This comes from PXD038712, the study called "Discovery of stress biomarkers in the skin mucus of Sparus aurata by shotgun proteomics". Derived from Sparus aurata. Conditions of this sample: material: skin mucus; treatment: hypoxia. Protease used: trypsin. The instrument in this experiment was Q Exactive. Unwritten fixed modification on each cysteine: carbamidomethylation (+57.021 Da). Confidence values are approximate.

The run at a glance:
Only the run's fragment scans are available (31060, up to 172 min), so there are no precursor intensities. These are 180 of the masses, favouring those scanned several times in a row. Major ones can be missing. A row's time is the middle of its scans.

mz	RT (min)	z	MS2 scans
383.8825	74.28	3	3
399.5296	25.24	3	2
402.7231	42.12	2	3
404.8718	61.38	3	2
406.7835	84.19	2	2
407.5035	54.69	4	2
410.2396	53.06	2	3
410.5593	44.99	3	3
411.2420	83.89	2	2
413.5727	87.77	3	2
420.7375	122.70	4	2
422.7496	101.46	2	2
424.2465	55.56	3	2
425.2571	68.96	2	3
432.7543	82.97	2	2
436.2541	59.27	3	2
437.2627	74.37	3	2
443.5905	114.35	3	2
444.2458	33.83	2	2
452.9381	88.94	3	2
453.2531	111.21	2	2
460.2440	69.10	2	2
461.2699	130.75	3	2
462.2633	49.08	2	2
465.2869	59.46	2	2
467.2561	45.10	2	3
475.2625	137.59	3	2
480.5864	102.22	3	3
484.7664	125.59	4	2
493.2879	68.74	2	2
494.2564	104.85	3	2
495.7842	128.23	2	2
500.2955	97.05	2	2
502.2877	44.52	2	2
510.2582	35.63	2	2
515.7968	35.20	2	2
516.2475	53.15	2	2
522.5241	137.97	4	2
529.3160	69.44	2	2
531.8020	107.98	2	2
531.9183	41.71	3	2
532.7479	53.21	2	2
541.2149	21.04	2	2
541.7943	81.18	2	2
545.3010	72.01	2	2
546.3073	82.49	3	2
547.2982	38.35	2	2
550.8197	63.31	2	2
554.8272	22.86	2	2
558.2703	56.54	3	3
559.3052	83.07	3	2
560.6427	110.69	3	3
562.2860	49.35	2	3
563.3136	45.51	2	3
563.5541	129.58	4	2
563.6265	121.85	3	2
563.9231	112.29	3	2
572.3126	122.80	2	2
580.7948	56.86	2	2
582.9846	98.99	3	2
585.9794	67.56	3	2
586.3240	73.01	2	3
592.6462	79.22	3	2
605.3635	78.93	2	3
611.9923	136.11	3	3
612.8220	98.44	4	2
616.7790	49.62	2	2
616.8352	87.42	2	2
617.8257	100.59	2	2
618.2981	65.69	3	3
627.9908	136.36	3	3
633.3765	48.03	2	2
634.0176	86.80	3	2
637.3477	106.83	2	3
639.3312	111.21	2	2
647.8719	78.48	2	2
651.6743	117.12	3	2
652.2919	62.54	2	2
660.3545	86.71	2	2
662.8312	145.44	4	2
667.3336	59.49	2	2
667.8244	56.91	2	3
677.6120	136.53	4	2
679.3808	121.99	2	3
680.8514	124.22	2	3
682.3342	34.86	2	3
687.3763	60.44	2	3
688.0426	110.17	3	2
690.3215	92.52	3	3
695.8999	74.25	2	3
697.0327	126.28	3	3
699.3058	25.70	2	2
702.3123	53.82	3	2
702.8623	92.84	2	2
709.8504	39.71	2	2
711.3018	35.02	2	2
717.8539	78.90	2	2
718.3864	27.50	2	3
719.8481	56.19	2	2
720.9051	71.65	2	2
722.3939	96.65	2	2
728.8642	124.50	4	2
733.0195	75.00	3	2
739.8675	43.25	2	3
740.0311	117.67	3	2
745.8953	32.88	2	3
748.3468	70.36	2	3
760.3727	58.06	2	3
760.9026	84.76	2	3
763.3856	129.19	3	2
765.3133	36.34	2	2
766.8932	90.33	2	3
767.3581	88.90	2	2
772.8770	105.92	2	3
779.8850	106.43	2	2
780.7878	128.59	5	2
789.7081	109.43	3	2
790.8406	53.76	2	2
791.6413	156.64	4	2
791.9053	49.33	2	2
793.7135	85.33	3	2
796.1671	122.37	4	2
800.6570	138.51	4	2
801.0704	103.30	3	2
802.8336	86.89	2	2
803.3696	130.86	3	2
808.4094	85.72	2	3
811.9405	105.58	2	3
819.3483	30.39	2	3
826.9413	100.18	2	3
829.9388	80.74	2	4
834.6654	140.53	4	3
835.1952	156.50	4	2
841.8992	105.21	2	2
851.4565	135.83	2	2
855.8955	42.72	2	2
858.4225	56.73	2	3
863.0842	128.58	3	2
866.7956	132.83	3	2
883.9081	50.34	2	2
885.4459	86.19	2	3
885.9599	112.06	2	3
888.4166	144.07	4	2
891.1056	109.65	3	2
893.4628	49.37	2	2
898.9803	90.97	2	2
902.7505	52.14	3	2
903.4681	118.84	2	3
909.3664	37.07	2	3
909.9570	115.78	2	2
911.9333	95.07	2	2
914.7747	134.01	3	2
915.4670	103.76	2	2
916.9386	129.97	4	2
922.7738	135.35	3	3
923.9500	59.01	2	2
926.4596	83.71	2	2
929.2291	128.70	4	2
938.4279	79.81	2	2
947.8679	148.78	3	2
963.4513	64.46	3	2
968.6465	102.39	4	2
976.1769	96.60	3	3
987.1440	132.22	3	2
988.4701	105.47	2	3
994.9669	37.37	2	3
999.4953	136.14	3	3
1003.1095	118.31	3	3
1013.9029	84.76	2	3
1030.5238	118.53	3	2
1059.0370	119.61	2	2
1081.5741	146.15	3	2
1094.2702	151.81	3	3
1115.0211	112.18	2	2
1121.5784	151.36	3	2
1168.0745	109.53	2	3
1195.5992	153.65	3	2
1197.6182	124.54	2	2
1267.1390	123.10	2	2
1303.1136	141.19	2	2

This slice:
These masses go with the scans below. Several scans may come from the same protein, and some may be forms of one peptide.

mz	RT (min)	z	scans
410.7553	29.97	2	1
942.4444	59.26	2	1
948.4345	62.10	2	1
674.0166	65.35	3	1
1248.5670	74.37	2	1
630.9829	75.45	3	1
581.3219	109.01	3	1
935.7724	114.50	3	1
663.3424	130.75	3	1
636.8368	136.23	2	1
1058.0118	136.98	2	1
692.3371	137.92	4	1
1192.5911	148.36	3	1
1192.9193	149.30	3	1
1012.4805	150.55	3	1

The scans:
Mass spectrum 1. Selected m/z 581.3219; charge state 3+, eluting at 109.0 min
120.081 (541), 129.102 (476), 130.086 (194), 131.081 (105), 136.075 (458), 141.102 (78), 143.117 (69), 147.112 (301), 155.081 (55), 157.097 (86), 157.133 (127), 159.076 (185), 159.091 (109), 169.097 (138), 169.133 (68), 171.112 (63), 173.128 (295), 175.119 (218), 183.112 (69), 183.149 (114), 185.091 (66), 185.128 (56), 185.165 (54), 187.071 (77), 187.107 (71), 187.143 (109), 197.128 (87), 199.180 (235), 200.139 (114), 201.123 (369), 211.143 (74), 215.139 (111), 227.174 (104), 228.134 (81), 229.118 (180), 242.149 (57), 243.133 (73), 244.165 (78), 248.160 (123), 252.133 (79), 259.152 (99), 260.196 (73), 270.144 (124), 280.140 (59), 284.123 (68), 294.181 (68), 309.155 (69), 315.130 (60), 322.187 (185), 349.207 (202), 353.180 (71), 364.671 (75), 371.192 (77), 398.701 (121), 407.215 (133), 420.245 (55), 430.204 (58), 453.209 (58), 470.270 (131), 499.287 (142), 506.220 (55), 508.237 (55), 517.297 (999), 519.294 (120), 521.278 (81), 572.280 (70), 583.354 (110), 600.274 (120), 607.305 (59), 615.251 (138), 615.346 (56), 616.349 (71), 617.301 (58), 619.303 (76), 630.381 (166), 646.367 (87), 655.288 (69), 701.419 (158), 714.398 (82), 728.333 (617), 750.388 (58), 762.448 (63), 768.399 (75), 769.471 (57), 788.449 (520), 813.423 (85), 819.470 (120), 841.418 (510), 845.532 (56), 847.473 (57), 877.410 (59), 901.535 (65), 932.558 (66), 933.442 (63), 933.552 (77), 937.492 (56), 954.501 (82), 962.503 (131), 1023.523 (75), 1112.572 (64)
Marked peaks:
147.112	y1 +K
248.160	y2 +T
349.207	y3 +T
420.245	y4 +A
517.297	y5 +P
259.152	y5^2
630.381	y6 +L
701.419	y7 +A
788.449	y8 +S
901.535	y9 +L
201.123	b2 +LS
453.209	b4 +DH
600.274	b5 +F
728.333	b6 +Q
364.671	b6^2
841.418	b7 +L
954.501	b8 +L
1112.572	b10 +SA
129.102	y1-H2O
130.086	y1-NH3
499.287	y5-H2O
183.112	b2-H2O
1023.523	b9-H2O
173.128	a2
572.280	a5
813.423	a7
131.081	int(SA-CO)
141.102	int(PA-CO)
157.133	int(AL-CO)
159.076	int(SA)
169.097	int(PA)
183.149	int(LP-CO)
185.128	int(AL)
199.180	int(LL-CO)
211.143	int(LP)
227.174	int(LL)
242.149	int(QL)
252.133	int(PAT-H2O)
270.144	int(PAT)
371.192	int(PATT)
120.081	imm(F)
Proposed sequence: LSDHFQLLSALPATTK
Reliability: 99%
Further peaks fit a co-eluting peptide: AHAIQVELEQLERDS [z=3] - b3 280.140, y4 506.220, b5 521.278, y5 619.303

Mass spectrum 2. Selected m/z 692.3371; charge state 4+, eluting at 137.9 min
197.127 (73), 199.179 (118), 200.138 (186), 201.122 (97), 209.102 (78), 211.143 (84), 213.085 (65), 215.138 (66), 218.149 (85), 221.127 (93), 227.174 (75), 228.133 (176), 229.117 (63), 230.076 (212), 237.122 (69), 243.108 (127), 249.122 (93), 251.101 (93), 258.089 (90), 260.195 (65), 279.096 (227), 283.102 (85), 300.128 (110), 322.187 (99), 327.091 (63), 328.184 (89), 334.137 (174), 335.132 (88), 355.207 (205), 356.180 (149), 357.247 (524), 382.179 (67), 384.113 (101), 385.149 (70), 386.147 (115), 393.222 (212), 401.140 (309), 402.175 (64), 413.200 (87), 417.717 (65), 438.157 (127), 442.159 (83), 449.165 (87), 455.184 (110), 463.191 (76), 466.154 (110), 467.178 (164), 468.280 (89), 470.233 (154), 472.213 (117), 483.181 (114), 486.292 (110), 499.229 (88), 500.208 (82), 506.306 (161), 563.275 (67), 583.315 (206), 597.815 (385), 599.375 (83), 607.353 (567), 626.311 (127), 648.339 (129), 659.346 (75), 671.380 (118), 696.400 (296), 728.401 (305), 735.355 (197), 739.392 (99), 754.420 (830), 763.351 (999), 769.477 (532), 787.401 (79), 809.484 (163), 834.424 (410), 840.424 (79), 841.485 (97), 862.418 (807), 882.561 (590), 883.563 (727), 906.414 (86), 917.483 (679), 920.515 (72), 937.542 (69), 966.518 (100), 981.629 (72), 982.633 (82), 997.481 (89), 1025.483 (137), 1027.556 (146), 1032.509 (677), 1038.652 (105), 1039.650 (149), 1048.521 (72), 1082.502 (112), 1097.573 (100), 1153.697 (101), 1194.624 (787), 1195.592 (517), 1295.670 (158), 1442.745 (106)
Marked peaks:
218.149	y2 +AK
355.207	y3 +H
470.233	y4 +D
583.315	y5 +L
696.400	y6 +L
809.484	y7 +L
937.542	y8 +Q
1097.573	y9 +C
1194.624	y10 +P
597.815	y10^2
1295.670	y11 +T
648.339	y11^2
1442.745	y12 +F
735.355	y19^3
563.275	b4
763.351	b6 +EA
382.179	b6^2
862.418	b7 +V
1025.483	b8 +Y
1082.502	b9 +G
200.138	y2-H2O
201.122	y2-NH3
920.515	y8-NH3
834.424	a7
997.481	a8
300.128	int(GNQ)
335.132	int(YGN)
386.147	int(PCQ)
402.175	int(CQL)
463.191	int(YGNQ)
499.229	int(PCQL)
Proposed sequence: MRQFEAVYGNQFTPCQLLLDHAK
Reliability: 90%
Further peaks fit a co-eluting peptide: STYDYFTLAFR [z=2] - y2 322.187, y3 393.222, b4 467.178, y4 506.306, y5 607.353, y6 754.420, y7 917.483, y8 1032.509

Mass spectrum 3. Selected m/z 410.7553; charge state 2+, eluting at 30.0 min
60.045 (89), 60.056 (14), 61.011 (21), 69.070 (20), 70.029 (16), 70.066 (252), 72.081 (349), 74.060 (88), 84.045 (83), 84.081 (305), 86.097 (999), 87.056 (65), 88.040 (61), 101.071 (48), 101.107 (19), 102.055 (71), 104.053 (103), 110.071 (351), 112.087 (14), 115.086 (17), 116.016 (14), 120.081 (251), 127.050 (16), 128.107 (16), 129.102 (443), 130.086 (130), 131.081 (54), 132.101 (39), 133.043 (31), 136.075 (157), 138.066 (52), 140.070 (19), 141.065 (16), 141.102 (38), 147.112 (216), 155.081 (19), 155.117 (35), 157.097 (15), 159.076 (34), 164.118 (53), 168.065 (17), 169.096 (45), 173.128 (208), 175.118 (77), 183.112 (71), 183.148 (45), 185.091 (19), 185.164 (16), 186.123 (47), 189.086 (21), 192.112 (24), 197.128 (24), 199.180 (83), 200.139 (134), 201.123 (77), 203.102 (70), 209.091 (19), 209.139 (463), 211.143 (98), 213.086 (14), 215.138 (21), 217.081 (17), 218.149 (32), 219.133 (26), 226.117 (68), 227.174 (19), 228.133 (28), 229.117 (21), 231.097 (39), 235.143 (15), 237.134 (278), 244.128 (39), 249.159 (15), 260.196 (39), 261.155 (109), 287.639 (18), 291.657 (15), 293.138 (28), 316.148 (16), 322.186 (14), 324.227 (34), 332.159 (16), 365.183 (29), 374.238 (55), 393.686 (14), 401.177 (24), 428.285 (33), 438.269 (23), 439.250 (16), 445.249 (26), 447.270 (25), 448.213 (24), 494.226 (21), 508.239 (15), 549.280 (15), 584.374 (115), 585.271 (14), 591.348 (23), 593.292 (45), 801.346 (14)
Marked peaks:
147.112	y1 +K
261.155	y2 +N
374.238	y3 +L
584.374	y5 +PL
237.134	b2 +HV
447.270	b4 +PL
129.102	y1-H2O
130.086	y1-NH3
244.128	y2-NH3
209.139	a2
183.148	int(PL-CO)
197.128	int(VP)
199.180	int(LL-CO)
200.139	int(LN-CO)
211.143	int(PL)
227.174	int(LL)
228.133	int(LN)
324.227	int(PLL)
438.269	int(PLLN)
70.066	imm(P)
72.081	imm(V)
84.081	imm(K-NH3)
86.097	imm(L/I)
87.056	imm(N)
101.107	imm(K)
110.071	imm(H)
Proposed sequence: HVPLLNK
Reliability: 95%

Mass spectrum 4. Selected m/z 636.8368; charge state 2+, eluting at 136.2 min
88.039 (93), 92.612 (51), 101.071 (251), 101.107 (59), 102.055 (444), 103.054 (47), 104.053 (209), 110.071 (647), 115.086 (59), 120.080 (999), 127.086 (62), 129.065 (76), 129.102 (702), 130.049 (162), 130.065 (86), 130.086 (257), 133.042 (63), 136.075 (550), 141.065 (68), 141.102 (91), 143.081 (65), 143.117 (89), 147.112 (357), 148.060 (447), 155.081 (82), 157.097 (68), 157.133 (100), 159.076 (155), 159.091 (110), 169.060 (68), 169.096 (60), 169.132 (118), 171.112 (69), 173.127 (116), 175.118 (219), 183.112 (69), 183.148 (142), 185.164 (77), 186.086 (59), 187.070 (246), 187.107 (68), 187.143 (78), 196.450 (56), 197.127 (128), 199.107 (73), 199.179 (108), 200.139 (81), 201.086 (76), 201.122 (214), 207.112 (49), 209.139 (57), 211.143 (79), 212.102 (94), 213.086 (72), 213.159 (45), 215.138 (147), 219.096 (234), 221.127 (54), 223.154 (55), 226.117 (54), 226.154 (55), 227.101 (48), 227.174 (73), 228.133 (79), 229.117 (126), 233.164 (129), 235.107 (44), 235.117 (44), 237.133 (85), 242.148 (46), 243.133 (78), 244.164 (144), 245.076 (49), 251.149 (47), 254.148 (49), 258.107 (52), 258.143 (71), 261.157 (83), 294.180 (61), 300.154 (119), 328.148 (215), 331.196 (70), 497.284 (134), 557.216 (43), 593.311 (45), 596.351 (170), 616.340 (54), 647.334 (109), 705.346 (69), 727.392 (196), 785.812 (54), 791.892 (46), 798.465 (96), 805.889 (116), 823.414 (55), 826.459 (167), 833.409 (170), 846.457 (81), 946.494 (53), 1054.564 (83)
Marked peaks:
148.060	y1 +E
219.096	y2 +A
261.157	b2 +LF
497.284	b4 +VH
596.351	b5 +V
727.392	b6 +M
826.459	b7 +V
1054.564	b9 +LD
130.049	y1-H2O
201.086	y2-H2O
233.164	a2
798.465	a7
300.154	int(LDA)
88.039	imm(D)
102.055	imm(E)
104.053	imm(M)
110.071	imm(H)
120.080	imm(F)
Proposed sequence: LFVHVMVLDAE
Reliability: 99%

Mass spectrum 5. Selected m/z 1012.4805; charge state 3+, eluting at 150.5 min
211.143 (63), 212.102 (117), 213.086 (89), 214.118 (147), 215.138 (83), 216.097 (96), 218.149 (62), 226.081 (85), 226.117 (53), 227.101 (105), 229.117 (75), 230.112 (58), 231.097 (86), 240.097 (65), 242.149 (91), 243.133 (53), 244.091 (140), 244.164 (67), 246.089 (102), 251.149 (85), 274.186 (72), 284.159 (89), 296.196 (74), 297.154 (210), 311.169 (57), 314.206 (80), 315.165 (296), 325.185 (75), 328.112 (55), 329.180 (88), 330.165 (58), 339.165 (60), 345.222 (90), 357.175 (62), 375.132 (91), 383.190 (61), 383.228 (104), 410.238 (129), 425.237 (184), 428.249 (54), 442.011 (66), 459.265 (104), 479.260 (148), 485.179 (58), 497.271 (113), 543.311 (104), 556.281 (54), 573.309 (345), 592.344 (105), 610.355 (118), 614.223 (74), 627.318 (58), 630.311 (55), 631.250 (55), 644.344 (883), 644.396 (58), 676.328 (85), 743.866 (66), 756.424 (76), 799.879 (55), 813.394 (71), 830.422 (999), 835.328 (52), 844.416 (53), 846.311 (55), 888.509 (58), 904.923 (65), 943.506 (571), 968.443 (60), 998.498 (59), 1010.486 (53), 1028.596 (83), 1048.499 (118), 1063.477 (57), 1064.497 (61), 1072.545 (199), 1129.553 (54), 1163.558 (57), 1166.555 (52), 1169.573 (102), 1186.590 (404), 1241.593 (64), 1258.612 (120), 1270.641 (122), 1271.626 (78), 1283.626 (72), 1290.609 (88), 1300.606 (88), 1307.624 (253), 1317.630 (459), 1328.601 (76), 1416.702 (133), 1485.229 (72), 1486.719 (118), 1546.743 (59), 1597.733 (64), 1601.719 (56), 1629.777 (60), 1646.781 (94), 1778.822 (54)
Marked peaks:
274.186	y2 +VR
345.222	y3 +A
459.265	y4 +N
573.309	y5 +N
644.344	y6 +A
830.422	y7 +W
943.506	y8 +L
1072.545	y9 +E
1186.590	y10 +N
1317.630	y11 +M
1416.702	y12 +V
1646.781	y14 +TE
214.118	b2 +VN
315.165	b3 +T
428.249	b4 +L
756.424	b7 +SIQ
1129.553	b10 +MQN
1258.612	b11 +E
556.281	y5-NH3
627.318	y6-NH3
813.394	y7-NH3
1169.573	y10-NH3
1300.606	y11-NH3
297.154	b3-H2O
410.238	b4-H2O
497.271	b5-H2O
610.355	b6-H2O
998.498	b9-NH3
1601.719	b14-H2O
213.086	int(TE-H2O)
215.138	int(TL)
216.097	int(NT)
226.081	int(NE-H2O)
229.117	int(EV)
231.097	int(TE)
242.149	int(IQ)
243.133	int(EL)
244.091	int(NE)
246.089	int(MN)
296.196	int(LSI-H2O)
311.169	int(NTL-H2O)
314.206	int(LSI)
329.180	int(NTL)
330.165	int(TEV)
339.165	int(NEL-H2O)
357.175	int(NEL)
375.132	int(NEM)
Proposed sequence: VNTLSIQMQNEMTEVMNELWANNAVR
Reliability: 99%

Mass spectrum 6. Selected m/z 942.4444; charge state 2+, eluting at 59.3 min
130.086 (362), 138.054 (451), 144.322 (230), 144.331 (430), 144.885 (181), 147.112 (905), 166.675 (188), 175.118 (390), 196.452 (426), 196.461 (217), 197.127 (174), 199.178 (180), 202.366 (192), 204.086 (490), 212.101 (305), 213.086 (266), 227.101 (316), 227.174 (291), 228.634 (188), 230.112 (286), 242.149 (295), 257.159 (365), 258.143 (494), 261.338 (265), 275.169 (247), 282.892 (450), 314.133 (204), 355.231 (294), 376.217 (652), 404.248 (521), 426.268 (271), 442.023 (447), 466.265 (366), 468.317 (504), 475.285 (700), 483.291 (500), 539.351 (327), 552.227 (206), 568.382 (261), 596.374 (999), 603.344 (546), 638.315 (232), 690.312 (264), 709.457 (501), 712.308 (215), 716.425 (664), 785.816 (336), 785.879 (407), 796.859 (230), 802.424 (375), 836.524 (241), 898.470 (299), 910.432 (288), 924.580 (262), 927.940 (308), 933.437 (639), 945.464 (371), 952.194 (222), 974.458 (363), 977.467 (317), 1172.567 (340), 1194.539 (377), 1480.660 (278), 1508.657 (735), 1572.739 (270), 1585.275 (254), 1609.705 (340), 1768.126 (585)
Marked peaks:
147.112	y1 +K
275.169	y2 +Q
376.217	y3 +T
910.432	y8
785.879	y13^2
314.133	b3 +SPE
974.458	b8
1194.539	b10 +GY
690.312	b12^2 +NA
1508.657	b13 +E
1609.705	b14 +T
130.086	y1-NH3
257.159	y2-H2O
258.143	y2-NH3
1480.660	a13
933.437	p-H2O^2
Proposed sequence: SPELRDEFGYNAETQK
Reliability: 90%

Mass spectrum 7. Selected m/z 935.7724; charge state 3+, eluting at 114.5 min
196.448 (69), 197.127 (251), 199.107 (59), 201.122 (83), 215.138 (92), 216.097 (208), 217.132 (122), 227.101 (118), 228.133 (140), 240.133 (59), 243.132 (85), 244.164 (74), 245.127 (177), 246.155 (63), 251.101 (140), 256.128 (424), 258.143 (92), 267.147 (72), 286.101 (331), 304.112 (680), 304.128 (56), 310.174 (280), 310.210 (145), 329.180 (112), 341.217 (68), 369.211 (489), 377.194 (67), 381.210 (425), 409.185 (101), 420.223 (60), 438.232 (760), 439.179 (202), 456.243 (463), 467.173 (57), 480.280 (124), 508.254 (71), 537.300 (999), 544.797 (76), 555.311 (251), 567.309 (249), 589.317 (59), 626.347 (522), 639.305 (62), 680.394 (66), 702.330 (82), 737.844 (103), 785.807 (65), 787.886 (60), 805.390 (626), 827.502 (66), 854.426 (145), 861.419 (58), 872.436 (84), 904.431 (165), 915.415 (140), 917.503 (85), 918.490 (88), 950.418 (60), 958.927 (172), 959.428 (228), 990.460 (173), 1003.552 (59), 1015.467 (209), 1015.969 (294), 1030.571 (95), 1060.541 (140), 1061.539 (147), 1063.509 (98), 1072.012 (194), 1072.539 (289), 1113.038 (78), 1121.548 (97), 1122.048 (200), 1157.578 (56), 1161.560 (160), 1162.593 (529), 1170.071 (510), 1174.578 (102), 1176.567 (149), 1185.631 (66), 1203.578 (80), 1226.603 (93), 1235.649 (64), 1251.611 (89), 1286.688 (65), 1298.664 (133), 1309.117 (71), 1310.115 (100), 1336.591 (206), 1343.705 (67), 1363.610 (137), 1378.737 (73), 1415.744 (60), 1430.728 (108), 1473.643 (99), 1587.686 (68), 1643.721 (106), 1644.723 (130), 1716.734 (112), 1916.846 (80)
Marked peaks:
246.155	y2 +AR
377.194	y3 +M
861.419	y7
990.460	y8 +E
1176.567	y10 +SV
1336.591	y11 +C
1473.643	y12 +H
1587.686	y13 +N
1716.734	y14 +E
915.415	y15^2 +L
1916.846	y16 +S
958.927	y16^2
1015.467	y17^2 +L
1072.012	y18^2 +I
1121.548	y19^2 +V
1170.071	y20^2 +P
1251.611	y21^2 +Y
1309.117	y22^2 +D
304.112	b3 +TSD
467.173	b4 +Y
950.418	y16-NH3^2
1113.038	y19-NH3^2
1161.560	y20-NH3^2
286.101	b3-H2O
439.179	a4
310.210	int(PVI)
959.428	y16^2 13C
1015.969	y17^2 13C
1122.048	y19^2 13C
Proposed sequence: TSDYPVILSLENHCSVEQQEVMAR
Reliability: 90%
Further peaks fit a co-eluting peptide: SQILSGTLPQDELTELK [z=2] - b2 216.097, b3 329.180, y9 1072.539, y10 1185.631, y12 1343.705, y13 1430.728

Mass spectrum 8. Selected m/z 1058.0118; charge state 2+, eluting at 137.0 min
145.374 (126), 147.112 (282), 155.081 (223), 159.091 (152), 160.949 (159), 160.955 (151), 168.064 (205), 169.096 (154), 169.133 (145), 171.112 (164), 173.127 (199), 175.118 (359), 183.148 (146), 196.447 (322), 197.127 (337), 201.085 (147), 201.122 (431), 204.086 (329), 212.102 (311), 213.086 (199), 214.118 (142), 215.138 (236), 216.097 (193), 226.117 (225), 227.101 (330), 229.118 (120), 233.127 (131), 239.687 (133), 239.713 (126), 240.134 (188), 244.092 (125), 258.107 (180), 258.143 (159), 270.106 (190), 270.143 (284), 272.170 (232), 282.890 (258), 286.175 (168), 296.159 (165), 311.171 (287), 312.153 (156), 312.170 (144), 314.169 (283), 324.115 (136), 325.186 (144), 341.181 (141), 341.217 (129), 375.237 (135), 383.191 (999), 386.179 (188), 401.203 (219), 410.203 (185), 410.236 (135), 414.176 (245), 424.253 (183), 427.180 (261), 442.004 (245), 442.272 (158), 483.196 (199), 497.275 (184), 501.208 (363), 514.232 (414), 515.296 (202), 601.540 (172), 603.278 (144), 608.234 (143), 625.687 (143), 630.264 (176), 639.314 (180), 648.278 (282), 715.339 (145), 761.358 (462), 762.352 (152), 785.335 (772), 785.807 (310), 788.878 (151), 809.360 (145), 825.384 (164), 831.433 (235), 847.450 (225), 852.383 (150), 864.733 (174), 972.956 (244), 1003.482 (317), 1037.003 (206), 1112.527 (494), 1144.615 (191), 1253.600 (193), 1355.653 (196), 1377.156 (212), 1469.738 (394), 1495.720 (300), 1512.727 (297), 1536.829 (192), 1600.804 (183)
Marked peaks:
147.112	y1 +K
1112.527	y9
414.176	b3 +[Acetyl]-AYH
501.208	b4 +S
648.278	b5 +F
761.358	b6 +L
1003.482	b8 +LE
483.196	b4-H2O
630.264	b5-H2O
386.179	a3
159.091	imm(W)
Proposed sequence: [Acetyl]-AYHSFLLEPISCHAWNK
Reliability: 90%

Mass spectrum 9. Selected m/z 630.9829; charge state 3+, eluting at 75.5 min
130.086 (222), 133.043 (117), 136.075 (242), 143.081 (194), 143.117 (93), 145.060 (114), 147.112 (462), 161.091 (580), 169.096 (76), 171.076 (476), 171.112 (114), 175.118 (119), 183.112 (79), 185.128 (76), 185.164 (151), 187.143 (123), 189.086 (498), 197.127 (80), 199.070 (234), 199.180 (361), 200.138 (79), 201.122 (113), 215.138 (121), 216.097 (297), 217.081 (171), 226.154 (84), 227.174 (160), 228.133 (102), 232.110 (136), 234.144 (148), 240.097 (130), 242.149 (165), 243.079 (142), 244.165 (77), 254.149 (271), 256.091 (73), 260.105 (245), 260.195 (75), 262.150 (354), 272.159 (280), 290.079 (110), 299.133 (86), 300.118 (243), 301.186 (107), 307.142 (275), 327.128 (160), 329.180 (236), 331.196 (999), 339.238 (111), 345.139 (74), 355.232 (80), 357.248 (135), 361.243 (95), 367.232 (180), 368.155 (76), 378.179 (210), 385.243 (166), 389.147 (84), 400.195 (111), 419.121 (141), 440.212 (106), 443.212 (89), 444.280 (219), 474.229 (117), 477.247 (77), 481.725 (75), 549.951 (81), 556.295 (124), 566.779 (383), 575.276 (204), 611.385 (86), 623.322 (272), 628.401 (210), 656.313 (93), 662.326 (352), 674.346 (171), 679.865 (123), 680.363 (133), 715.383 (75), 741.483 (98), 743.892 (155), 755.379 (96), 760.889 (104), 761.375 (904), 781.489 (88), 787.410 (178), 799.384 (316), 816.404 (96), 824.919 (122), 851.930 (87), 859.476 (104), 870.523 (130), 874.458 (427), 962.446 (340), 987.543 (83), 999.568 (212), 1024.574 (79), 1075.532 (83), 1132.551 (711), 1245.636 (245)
Marked peaks:
147.112	y1 +K
307.142	y2 +C
378.179	y3 +A
477.247	y4 +V
662.326	y6 +GQ
799.384	y7 +H
400.195	y7^2
962.446	y8 +Y
481.725	y8^2
1075.532	y9 +L
1132.551	y10 +G
566.779	y10^2
1245.636	y11 +I
623.322	y11^2
679.865	y12^2 +L
715.383	y13^2 +A
743.892	y14^2 +G
787.410	y15^2 +S
851.930	y16^2 +E
189.086	b2 +TS
816.404	b9
130.086	y1-NH3
171.076	b2-H2O
300.118	b3-H2O
161.091	a2
216.097	int(SGA)
242.149	int(GAL)
329.180	int(SGAL)
345.139	int(ESGA)
355.232	int(GALI)
133.043	imm(C(cam))
136.075	imm(Y)
680.363	y12^2 13C
Proposed sequence: TSESGALIGLYHGQVACK
Reliability: 99%

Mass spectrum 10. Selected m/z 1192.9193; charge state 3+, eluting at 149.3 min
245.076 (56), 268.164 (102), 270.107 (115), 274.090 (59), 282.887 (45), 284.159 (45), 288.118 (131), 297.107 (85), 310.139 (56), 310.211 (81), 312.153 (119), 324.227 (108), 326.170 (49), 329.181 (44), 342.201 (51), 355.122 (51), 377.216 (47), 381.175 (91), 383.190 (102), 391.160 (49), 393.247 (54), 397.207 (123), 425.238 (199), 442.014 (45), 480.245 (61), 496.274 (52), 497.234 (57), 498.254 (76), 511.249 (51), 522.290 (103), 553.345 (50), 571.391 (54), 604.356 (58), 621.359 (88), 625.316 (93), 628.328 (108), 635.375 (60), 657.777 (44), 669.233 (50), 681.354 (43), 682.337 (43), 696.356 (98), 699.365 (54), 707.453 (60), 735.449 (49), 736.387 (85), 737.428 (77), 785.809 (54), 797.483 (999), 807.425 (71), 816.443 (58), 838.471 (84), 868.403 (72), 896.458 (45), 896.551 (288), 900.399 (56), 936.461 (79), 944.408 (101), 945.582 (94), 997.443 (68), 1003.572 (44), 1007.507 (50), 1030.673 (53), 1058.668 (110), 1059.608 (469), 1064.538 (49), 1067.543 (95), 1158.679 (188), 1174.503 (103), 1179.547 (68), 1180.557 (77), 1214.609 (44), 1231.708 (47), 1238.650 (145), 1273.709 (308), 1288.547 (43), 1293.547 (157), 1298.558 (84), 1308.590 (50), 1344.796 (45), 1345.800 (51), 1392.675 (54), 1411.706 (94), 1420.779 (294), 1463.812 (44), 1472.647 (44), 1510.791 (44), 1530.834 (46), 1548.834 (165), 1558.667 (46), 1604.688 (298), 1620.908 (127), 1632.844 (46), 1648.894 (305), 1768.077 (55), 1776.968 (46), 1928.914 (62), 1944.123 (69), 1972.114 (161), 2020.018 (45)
Marked peaks:
571.391	y5
797.483	y7 +PE
896.551	y8 +V
1059.608	y9 +Y
1158.679	y10 +V
1273.709	y11 +D
1420.779	y12 +F
1548.834	y13 +Q
498.254	b5
1174.503	b11
1558.667	b14 +PTW
342.201	y6-NH3^2
1530.834	y13-H2O
310.139	b3-H2O
381.175	b4-H2O
480.245	b5-H2O
268.164	int(PAV)
326.170	int(VPE)
391.160	int(QFD)
397.207	int(PAVE)
511.249	int(PAVEN)
Proposed sequence: ETPAVENN[Deamidated]GFNPTWNENLQFDVYVPELALVR
Reliability: 55%
Alternative assignments: ETPAVENNGFN[Deamidated]PTWNENLQFDVYVPELALVR [10%]; ETPAVEN[Deamidated]NGFNPTWNENLQFDVYVPELALVR [10%]; ETPAVENNGFNPTWNENLQFDVYVPELALVR picked at isotope +1 [10%]

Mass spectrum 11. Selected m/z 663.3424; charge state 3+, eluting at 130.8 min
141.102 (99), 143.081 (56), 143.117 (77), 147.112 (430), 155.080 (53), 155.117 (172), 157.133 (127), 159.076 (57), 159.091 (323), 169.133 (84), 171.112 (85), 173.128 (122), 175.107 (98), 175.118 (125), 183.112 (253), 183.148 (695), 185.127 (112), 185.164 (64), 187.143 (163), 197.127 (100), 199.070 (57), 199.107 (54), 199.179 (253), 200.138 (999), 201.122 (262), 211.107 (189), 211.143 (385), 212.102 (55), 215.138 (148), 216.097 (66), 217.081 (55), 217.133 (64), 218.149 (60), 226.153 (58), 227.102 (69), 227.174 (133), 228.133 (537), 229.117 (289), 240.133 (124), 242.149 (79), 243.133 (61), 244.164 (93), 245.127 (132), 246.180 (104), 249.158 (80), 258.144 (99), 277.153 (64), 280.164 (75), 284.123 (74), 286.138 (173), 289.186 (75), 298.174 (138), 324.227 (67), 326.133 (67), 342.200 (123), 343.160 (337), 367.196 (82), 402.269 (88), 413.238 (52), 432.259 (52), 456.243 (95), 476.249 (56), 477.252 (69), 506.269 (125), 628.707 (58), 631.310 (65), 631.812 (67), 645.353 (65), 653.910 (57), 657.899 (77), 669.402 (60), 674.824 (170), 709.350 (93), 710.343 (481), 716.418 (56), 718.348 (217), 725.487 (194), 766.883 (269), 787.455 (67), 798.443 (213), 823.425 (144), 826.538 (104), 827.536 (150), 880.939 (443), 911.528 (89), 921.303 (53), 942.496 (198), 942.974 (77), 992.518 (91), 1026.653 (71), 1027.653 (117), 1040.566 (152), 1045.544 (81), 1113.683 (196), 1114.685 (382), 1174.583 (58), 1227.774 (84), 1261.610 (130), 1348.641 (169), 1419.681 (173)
Marked peaks:
147.112	y1 +K
246.180	y2 +V
432.259	y3 +W
716.418	y5 +RQ
787.455	y6 +A
1045.544	y8 +EE
1174.583	y9 +E
1261.610	y10 +S
631.310	y10^2
1348.641	y11 +S
674.824	y11^2
1419.681	y12 +A
710.343	y12^2
766.883	y13^2 +I
823.425	y14^2 +L
880.939	y15^2 +D
228.133	b2 +NL
343.160	b3 +D
456.243	b4 +L
211.107	b2-NH3
326.133	b3-NH3
200.138	a2
342.200	int(LDL)
413.238	int(DLIA)
159.091	imm(W)
631.812	y10^2 13C
Proposed sequence: NLDLIASSEEEARQWVK
Reliability: 99%

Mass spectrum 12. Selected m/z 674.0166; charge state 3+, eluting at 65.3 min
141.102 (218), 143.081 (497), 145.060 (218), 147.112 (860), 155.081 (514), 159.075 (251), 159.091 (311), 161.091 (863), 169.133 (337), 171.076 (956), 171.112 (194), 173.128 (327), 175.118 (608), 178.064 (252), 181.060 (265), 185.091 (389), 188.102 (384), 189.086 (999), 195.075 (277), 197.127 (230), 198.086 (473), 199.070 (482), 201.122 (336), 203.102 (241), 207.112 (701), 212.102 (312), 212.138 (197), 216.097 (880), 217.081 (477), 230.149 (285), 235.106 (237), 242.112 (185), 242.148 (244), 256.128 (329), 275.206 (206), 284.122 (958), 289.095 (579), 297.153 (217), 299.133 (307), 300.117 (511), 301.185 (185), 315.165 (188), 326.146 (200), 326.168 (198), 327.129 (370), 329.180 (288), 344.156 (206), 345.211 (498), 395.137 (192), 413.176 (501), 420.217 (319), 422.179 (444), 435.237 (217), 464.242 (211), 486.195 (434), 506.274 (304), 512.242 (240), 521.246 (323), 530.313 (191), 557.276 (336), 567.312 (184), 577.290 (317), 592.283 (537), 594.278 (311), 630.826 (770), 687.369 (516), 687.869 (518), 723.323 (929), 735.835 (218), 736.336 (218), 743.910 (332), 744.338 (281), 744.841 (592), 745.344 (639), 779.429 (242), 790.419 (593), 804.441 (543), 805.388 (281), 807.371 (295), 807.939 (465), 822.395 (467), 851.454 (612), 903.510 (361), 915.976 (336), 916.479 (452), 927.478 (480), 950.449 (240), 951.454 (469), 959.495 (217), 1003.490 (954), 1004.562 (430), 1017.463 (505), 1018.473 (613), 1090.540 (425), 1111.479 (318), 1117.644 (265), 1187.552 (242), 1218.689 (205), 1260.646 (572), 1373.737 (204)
Marked peaks:
147.112	y1 +K
275.206	y2 +K
435.237	y3 +C
506.274	y4 +A
790.419	y7 +GQV
927.478	y8 +H
464.242	y8^2
1090.540	y9 +Y
1260.646	y11 +GL
630.826	y11^2
1373.737	y12 +I
687.369	y12^2
743.910	y13^2 +L
779.429	y14^2 +A
807.939	y15^2 +G
851.454	y16^2 +S
915.976	y17^2 +E
959.495	y18^2 +S
189.086	b2 +TS
171.076	b2-H2O
300.117	b3-H2O
161.091	a2
198.086	int(SGA-H2O)
216.097	int(SGA)
242.148	int(GAL)
329.180	int(SGAL)
687.869	y12^2 13C
916.479	y17^2 13C
Proposed sequence: TSESGALIGLYHGQVACKK picked at isotope +1
Reliability: 99%

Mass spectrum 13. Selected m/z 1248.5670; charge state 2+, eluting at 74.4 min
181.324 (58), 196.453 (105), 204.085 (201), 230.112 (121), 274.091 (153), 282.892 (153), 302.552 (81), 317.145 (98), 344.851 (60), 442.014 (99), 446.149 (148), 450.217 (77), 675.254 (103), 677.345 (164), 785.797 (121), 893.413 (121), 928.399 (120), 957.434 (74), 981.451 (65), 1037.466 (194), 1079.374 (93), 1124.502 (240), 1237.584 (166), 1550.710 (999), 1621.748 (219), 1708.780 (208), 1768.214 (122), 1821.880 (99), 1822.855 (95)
Marked peaks:
450.217	y4
677.345	y6 +NL
893.413	y8 +TD
1037.466	y10 +GS
1124.502	y11 +S
1237.584	y12 +L
1550.710	y15 +PSE
1621.748	y16 +A
1708.780	y17 +S
230.112	b2 +TQ
317.145	b3 +S
675.254	b6 +QDD
928.399	b9-H2O
446.149	int(SQDD)
Proposed sequence: TQSQDDLSAPSELSGSTDNLSESK
Reliability: 99%

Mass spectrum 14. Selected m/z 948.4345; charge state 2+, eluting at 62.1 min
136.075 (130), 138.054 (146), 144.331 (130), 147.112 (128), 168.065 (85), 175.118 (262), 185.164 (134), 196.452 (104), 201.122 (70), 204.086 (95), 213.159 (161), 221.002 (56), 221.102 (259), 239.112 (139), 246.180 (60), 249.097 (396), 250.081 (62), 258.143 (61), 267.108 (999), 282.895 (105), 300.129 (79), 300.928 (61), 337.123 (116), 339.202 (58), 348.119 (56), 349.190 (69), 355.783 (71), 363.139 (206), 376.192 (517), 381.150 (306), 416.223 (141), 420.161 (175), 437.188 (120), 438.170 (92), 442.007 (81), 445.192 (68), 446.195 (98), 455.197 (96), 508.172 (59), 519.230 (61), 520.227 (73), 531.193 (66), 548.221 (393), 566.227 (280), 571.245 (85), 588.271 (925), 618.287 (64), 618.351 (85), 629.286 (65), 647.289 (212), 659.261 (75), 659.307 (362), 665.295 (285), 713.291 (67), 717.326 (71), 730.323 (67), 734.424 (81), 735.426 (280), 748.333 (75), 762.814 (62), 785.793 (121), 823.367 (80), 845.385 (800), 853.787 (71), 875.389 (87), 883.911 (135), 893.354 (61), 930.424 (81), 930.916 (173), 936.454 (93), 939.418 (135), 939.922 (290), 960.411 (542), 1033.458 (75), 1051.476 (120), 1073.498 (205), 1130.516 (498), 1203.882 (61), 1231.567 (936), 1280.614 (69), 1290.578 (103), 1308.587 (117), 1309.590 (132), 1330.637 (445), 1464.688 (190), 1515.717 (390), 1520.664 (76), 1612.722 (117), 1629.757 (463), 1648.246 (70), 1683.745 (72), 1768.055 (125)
Marked peaks:
175.118	y1 +R
376.192	y3 +SN
588.271	y5 +PD
659.307	y6 +A
845.385	y7 +W
960.411	y8 +D
1073.498	y9 +I
1130.516	y10 +G
1231.567	y11 +T
1330.637	y12 +V
1515.717	y14 +GQ
1629.757	y15 +N
883.911	y16^2 +H
267.108	b2 +EH
381.150	b3 +N
438.170	b4 +G
566.227	b5 +Q
665.295	b6 +V
823.367	b8 +TG
936.454	b9 +I
1051.476	b10 +D
1308.587	b12 +WA
1520.664	b14 +PD
571.245	y5-NH3
1612.722	y15-NH3
875.389	y16-NH3^2
249.097	b2-H2O
363.139	b3-H2O
420.161	b4-H2O
548.221	b5-H2O
647.289	b6-H2O
748.333	b7-H2O
1033.458	b10-H2O
1290.578	b12-H2O
239.112	a2
939.418	p-H2O^2
939.922	p-NH3^2
201.122	int(VT)
258.143	int(VTG)
300.129	int(NGQ)
437.188	int(HNGQ)
1309.590	b12 13C
Proposed sequence: EHNGQVTGIDWAPDSNR
Reliability: 99%

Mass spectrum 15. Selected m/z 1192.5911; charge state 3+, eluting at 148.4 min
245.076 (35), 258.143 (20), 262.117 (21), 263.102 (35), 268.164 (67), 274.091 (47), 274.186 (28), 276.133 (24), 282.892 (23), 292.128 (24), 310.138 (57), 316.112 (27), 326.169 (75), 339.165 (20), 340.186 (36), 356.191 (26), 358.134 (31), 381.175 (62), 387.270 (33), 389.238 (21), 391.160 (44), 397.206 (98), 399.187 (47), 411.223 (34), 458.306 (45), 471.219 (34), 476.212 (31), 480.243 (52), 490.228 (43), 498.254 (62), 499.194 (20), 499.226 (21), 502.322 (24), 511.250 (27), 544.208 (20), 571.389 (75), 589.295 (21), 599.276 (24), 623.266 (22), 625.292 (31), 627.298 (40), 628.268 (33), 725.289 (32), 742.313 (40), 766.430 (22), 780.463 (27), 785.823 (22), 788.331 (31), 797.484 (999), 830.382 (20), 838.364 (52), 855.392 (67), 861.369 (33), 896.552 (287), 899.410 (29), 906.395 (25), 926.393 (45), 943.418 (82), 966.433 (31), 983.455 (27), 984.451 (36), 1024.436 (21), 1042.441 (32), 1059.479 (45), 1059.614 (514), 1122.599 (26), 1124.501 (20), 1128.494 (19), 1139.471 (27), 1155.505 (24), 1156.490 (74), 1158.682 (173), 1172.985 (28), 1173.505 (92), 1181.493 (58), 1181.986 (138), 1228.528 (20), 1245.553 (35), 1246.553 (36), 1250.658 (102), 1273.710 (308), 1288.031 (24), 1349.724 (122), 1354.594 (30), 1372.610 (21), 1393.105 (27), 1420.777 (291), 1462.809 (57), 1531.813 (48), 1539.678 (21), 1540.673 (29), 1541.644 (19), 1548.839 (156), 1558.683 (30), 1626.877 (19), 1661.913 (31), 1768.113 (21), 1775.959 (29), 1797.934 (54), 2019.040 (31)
Marked peaks:
274.186	y2 +VR
387.270	y3 +L
458.306	y4 +A
571.389	y5 +L
797.484	y7 +PE
896.552	y8 +V
1059.614	y9 +Y
1158.682	y10 +V
1273.710	y11 +D
1420.777	y12 +F
1548.839	y13 +Q
1661.913	y14 +L
1775.959	y15 +N
2019.040	y17 +NE
399.187	b4
498.254	b5 +V
627.298	b6 +E
1059.479	b10
1173.505	b11 +N
780.463	y7-NH3
1531.813	y13-NH3
310.138	b3-H2O
381.175	b4-H2O
480.243	b5-H2O
1042.441	b10-NH3
1155.505	b11-H2O
1156.490	b11-NH3
1354.594	b13-NH3
1539.678	b14-H2O
1540.673	b14-NH3
262.117	int(FN)
263.102	int(FD)
268.164	int(PAV)
276.133	int(QF)
326.169	int(VPE)
340.186	int(PEL)
356.191	int(NLQ)
358.134	int(ENN)
391.160	int(QFD)
397.206	int(PAVE)
411.223	int(PELA)
471.219	int(NENL)
490.228	int(QFDV)
499.226	int(NPTW)
511.250	int(PAVEN)
544.208	int(WNEN)
625.292	int(PAVENN)
628.268	int(PTWNE)
742.313	int(PTWNEN)
Proposed sequence: ETPAVENNGFNPTWNENLQFDVYVPELALVR
Reliability: 99%

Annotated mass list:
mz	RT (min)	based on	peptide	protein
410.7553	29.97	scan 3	HVPLLNK	PLCD1
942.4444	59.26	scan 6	SPELRDEFGYNAETQK	ARFIP2
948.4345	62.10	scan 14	EHNGQVTGIDWAPDSNR	ARPC1B
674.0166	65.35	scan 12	TSESGALIGLYHGQVACKK picked at isotope +1	HADHA
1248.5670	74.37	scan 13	TQSQDDLSAPSELSGSTDNLSESK	apol1
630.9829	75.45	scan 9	TSESGALIGLYHGQVACK	HADHA
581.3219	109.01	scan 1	LSDHFQLLSALPATTK	GSDME
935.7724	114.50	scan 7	TSDYPVILSLENHCSVEQQEVMAR	PLCD1
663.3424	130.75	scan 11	NLDLIASSEEEARQWVK	PLCD1
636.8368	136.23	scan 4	LFVHVMVLDAE	PLCD1
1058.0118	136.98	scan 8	[Acetyl]-AYHSFLLEPISCHAWNK	ARPC1B
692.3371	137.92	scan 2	MRQFEAVYGNQFTPCQLLLDHAK	HADHA
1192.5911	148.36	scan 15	ETPAVENNGFNPTWNENLQFDVYVPELALVR	PLCD1
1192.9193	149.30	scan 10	ETPAVENN[Deamidated]GFNPTWNENLQFDVYVPELALVR (modification uncertain)	PLCD1
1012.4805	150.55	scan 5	VNTLSIQMQNEMTEVMNELWANNAVR	HADHA

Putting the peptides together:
- Scans 2, 5, 9 and 12: 4 peptides of Trifunctional enzyme subunit alpha, mitochondrial (HADHA, A0A671Z208). These scans cover residues 61-86, 333-351 and 733-755 of its 763 residues.
- Scans 3, 4, 7, 10, 11 and 15: 5 peptides of Phosphoinositide phospholipase C (PLCD1, A0A671YCM3). These scans cover residues 128-144, 400-423, 687-717, 748-754 and 764-774 of its 774 residues.
- Scans 8 and 14: 2 peptides of Actin-related protein 2/3 complex subunit (ARPC1B, A0A671U5M1). These scans cover residues 2-18 and 50-66 of its 379 residues.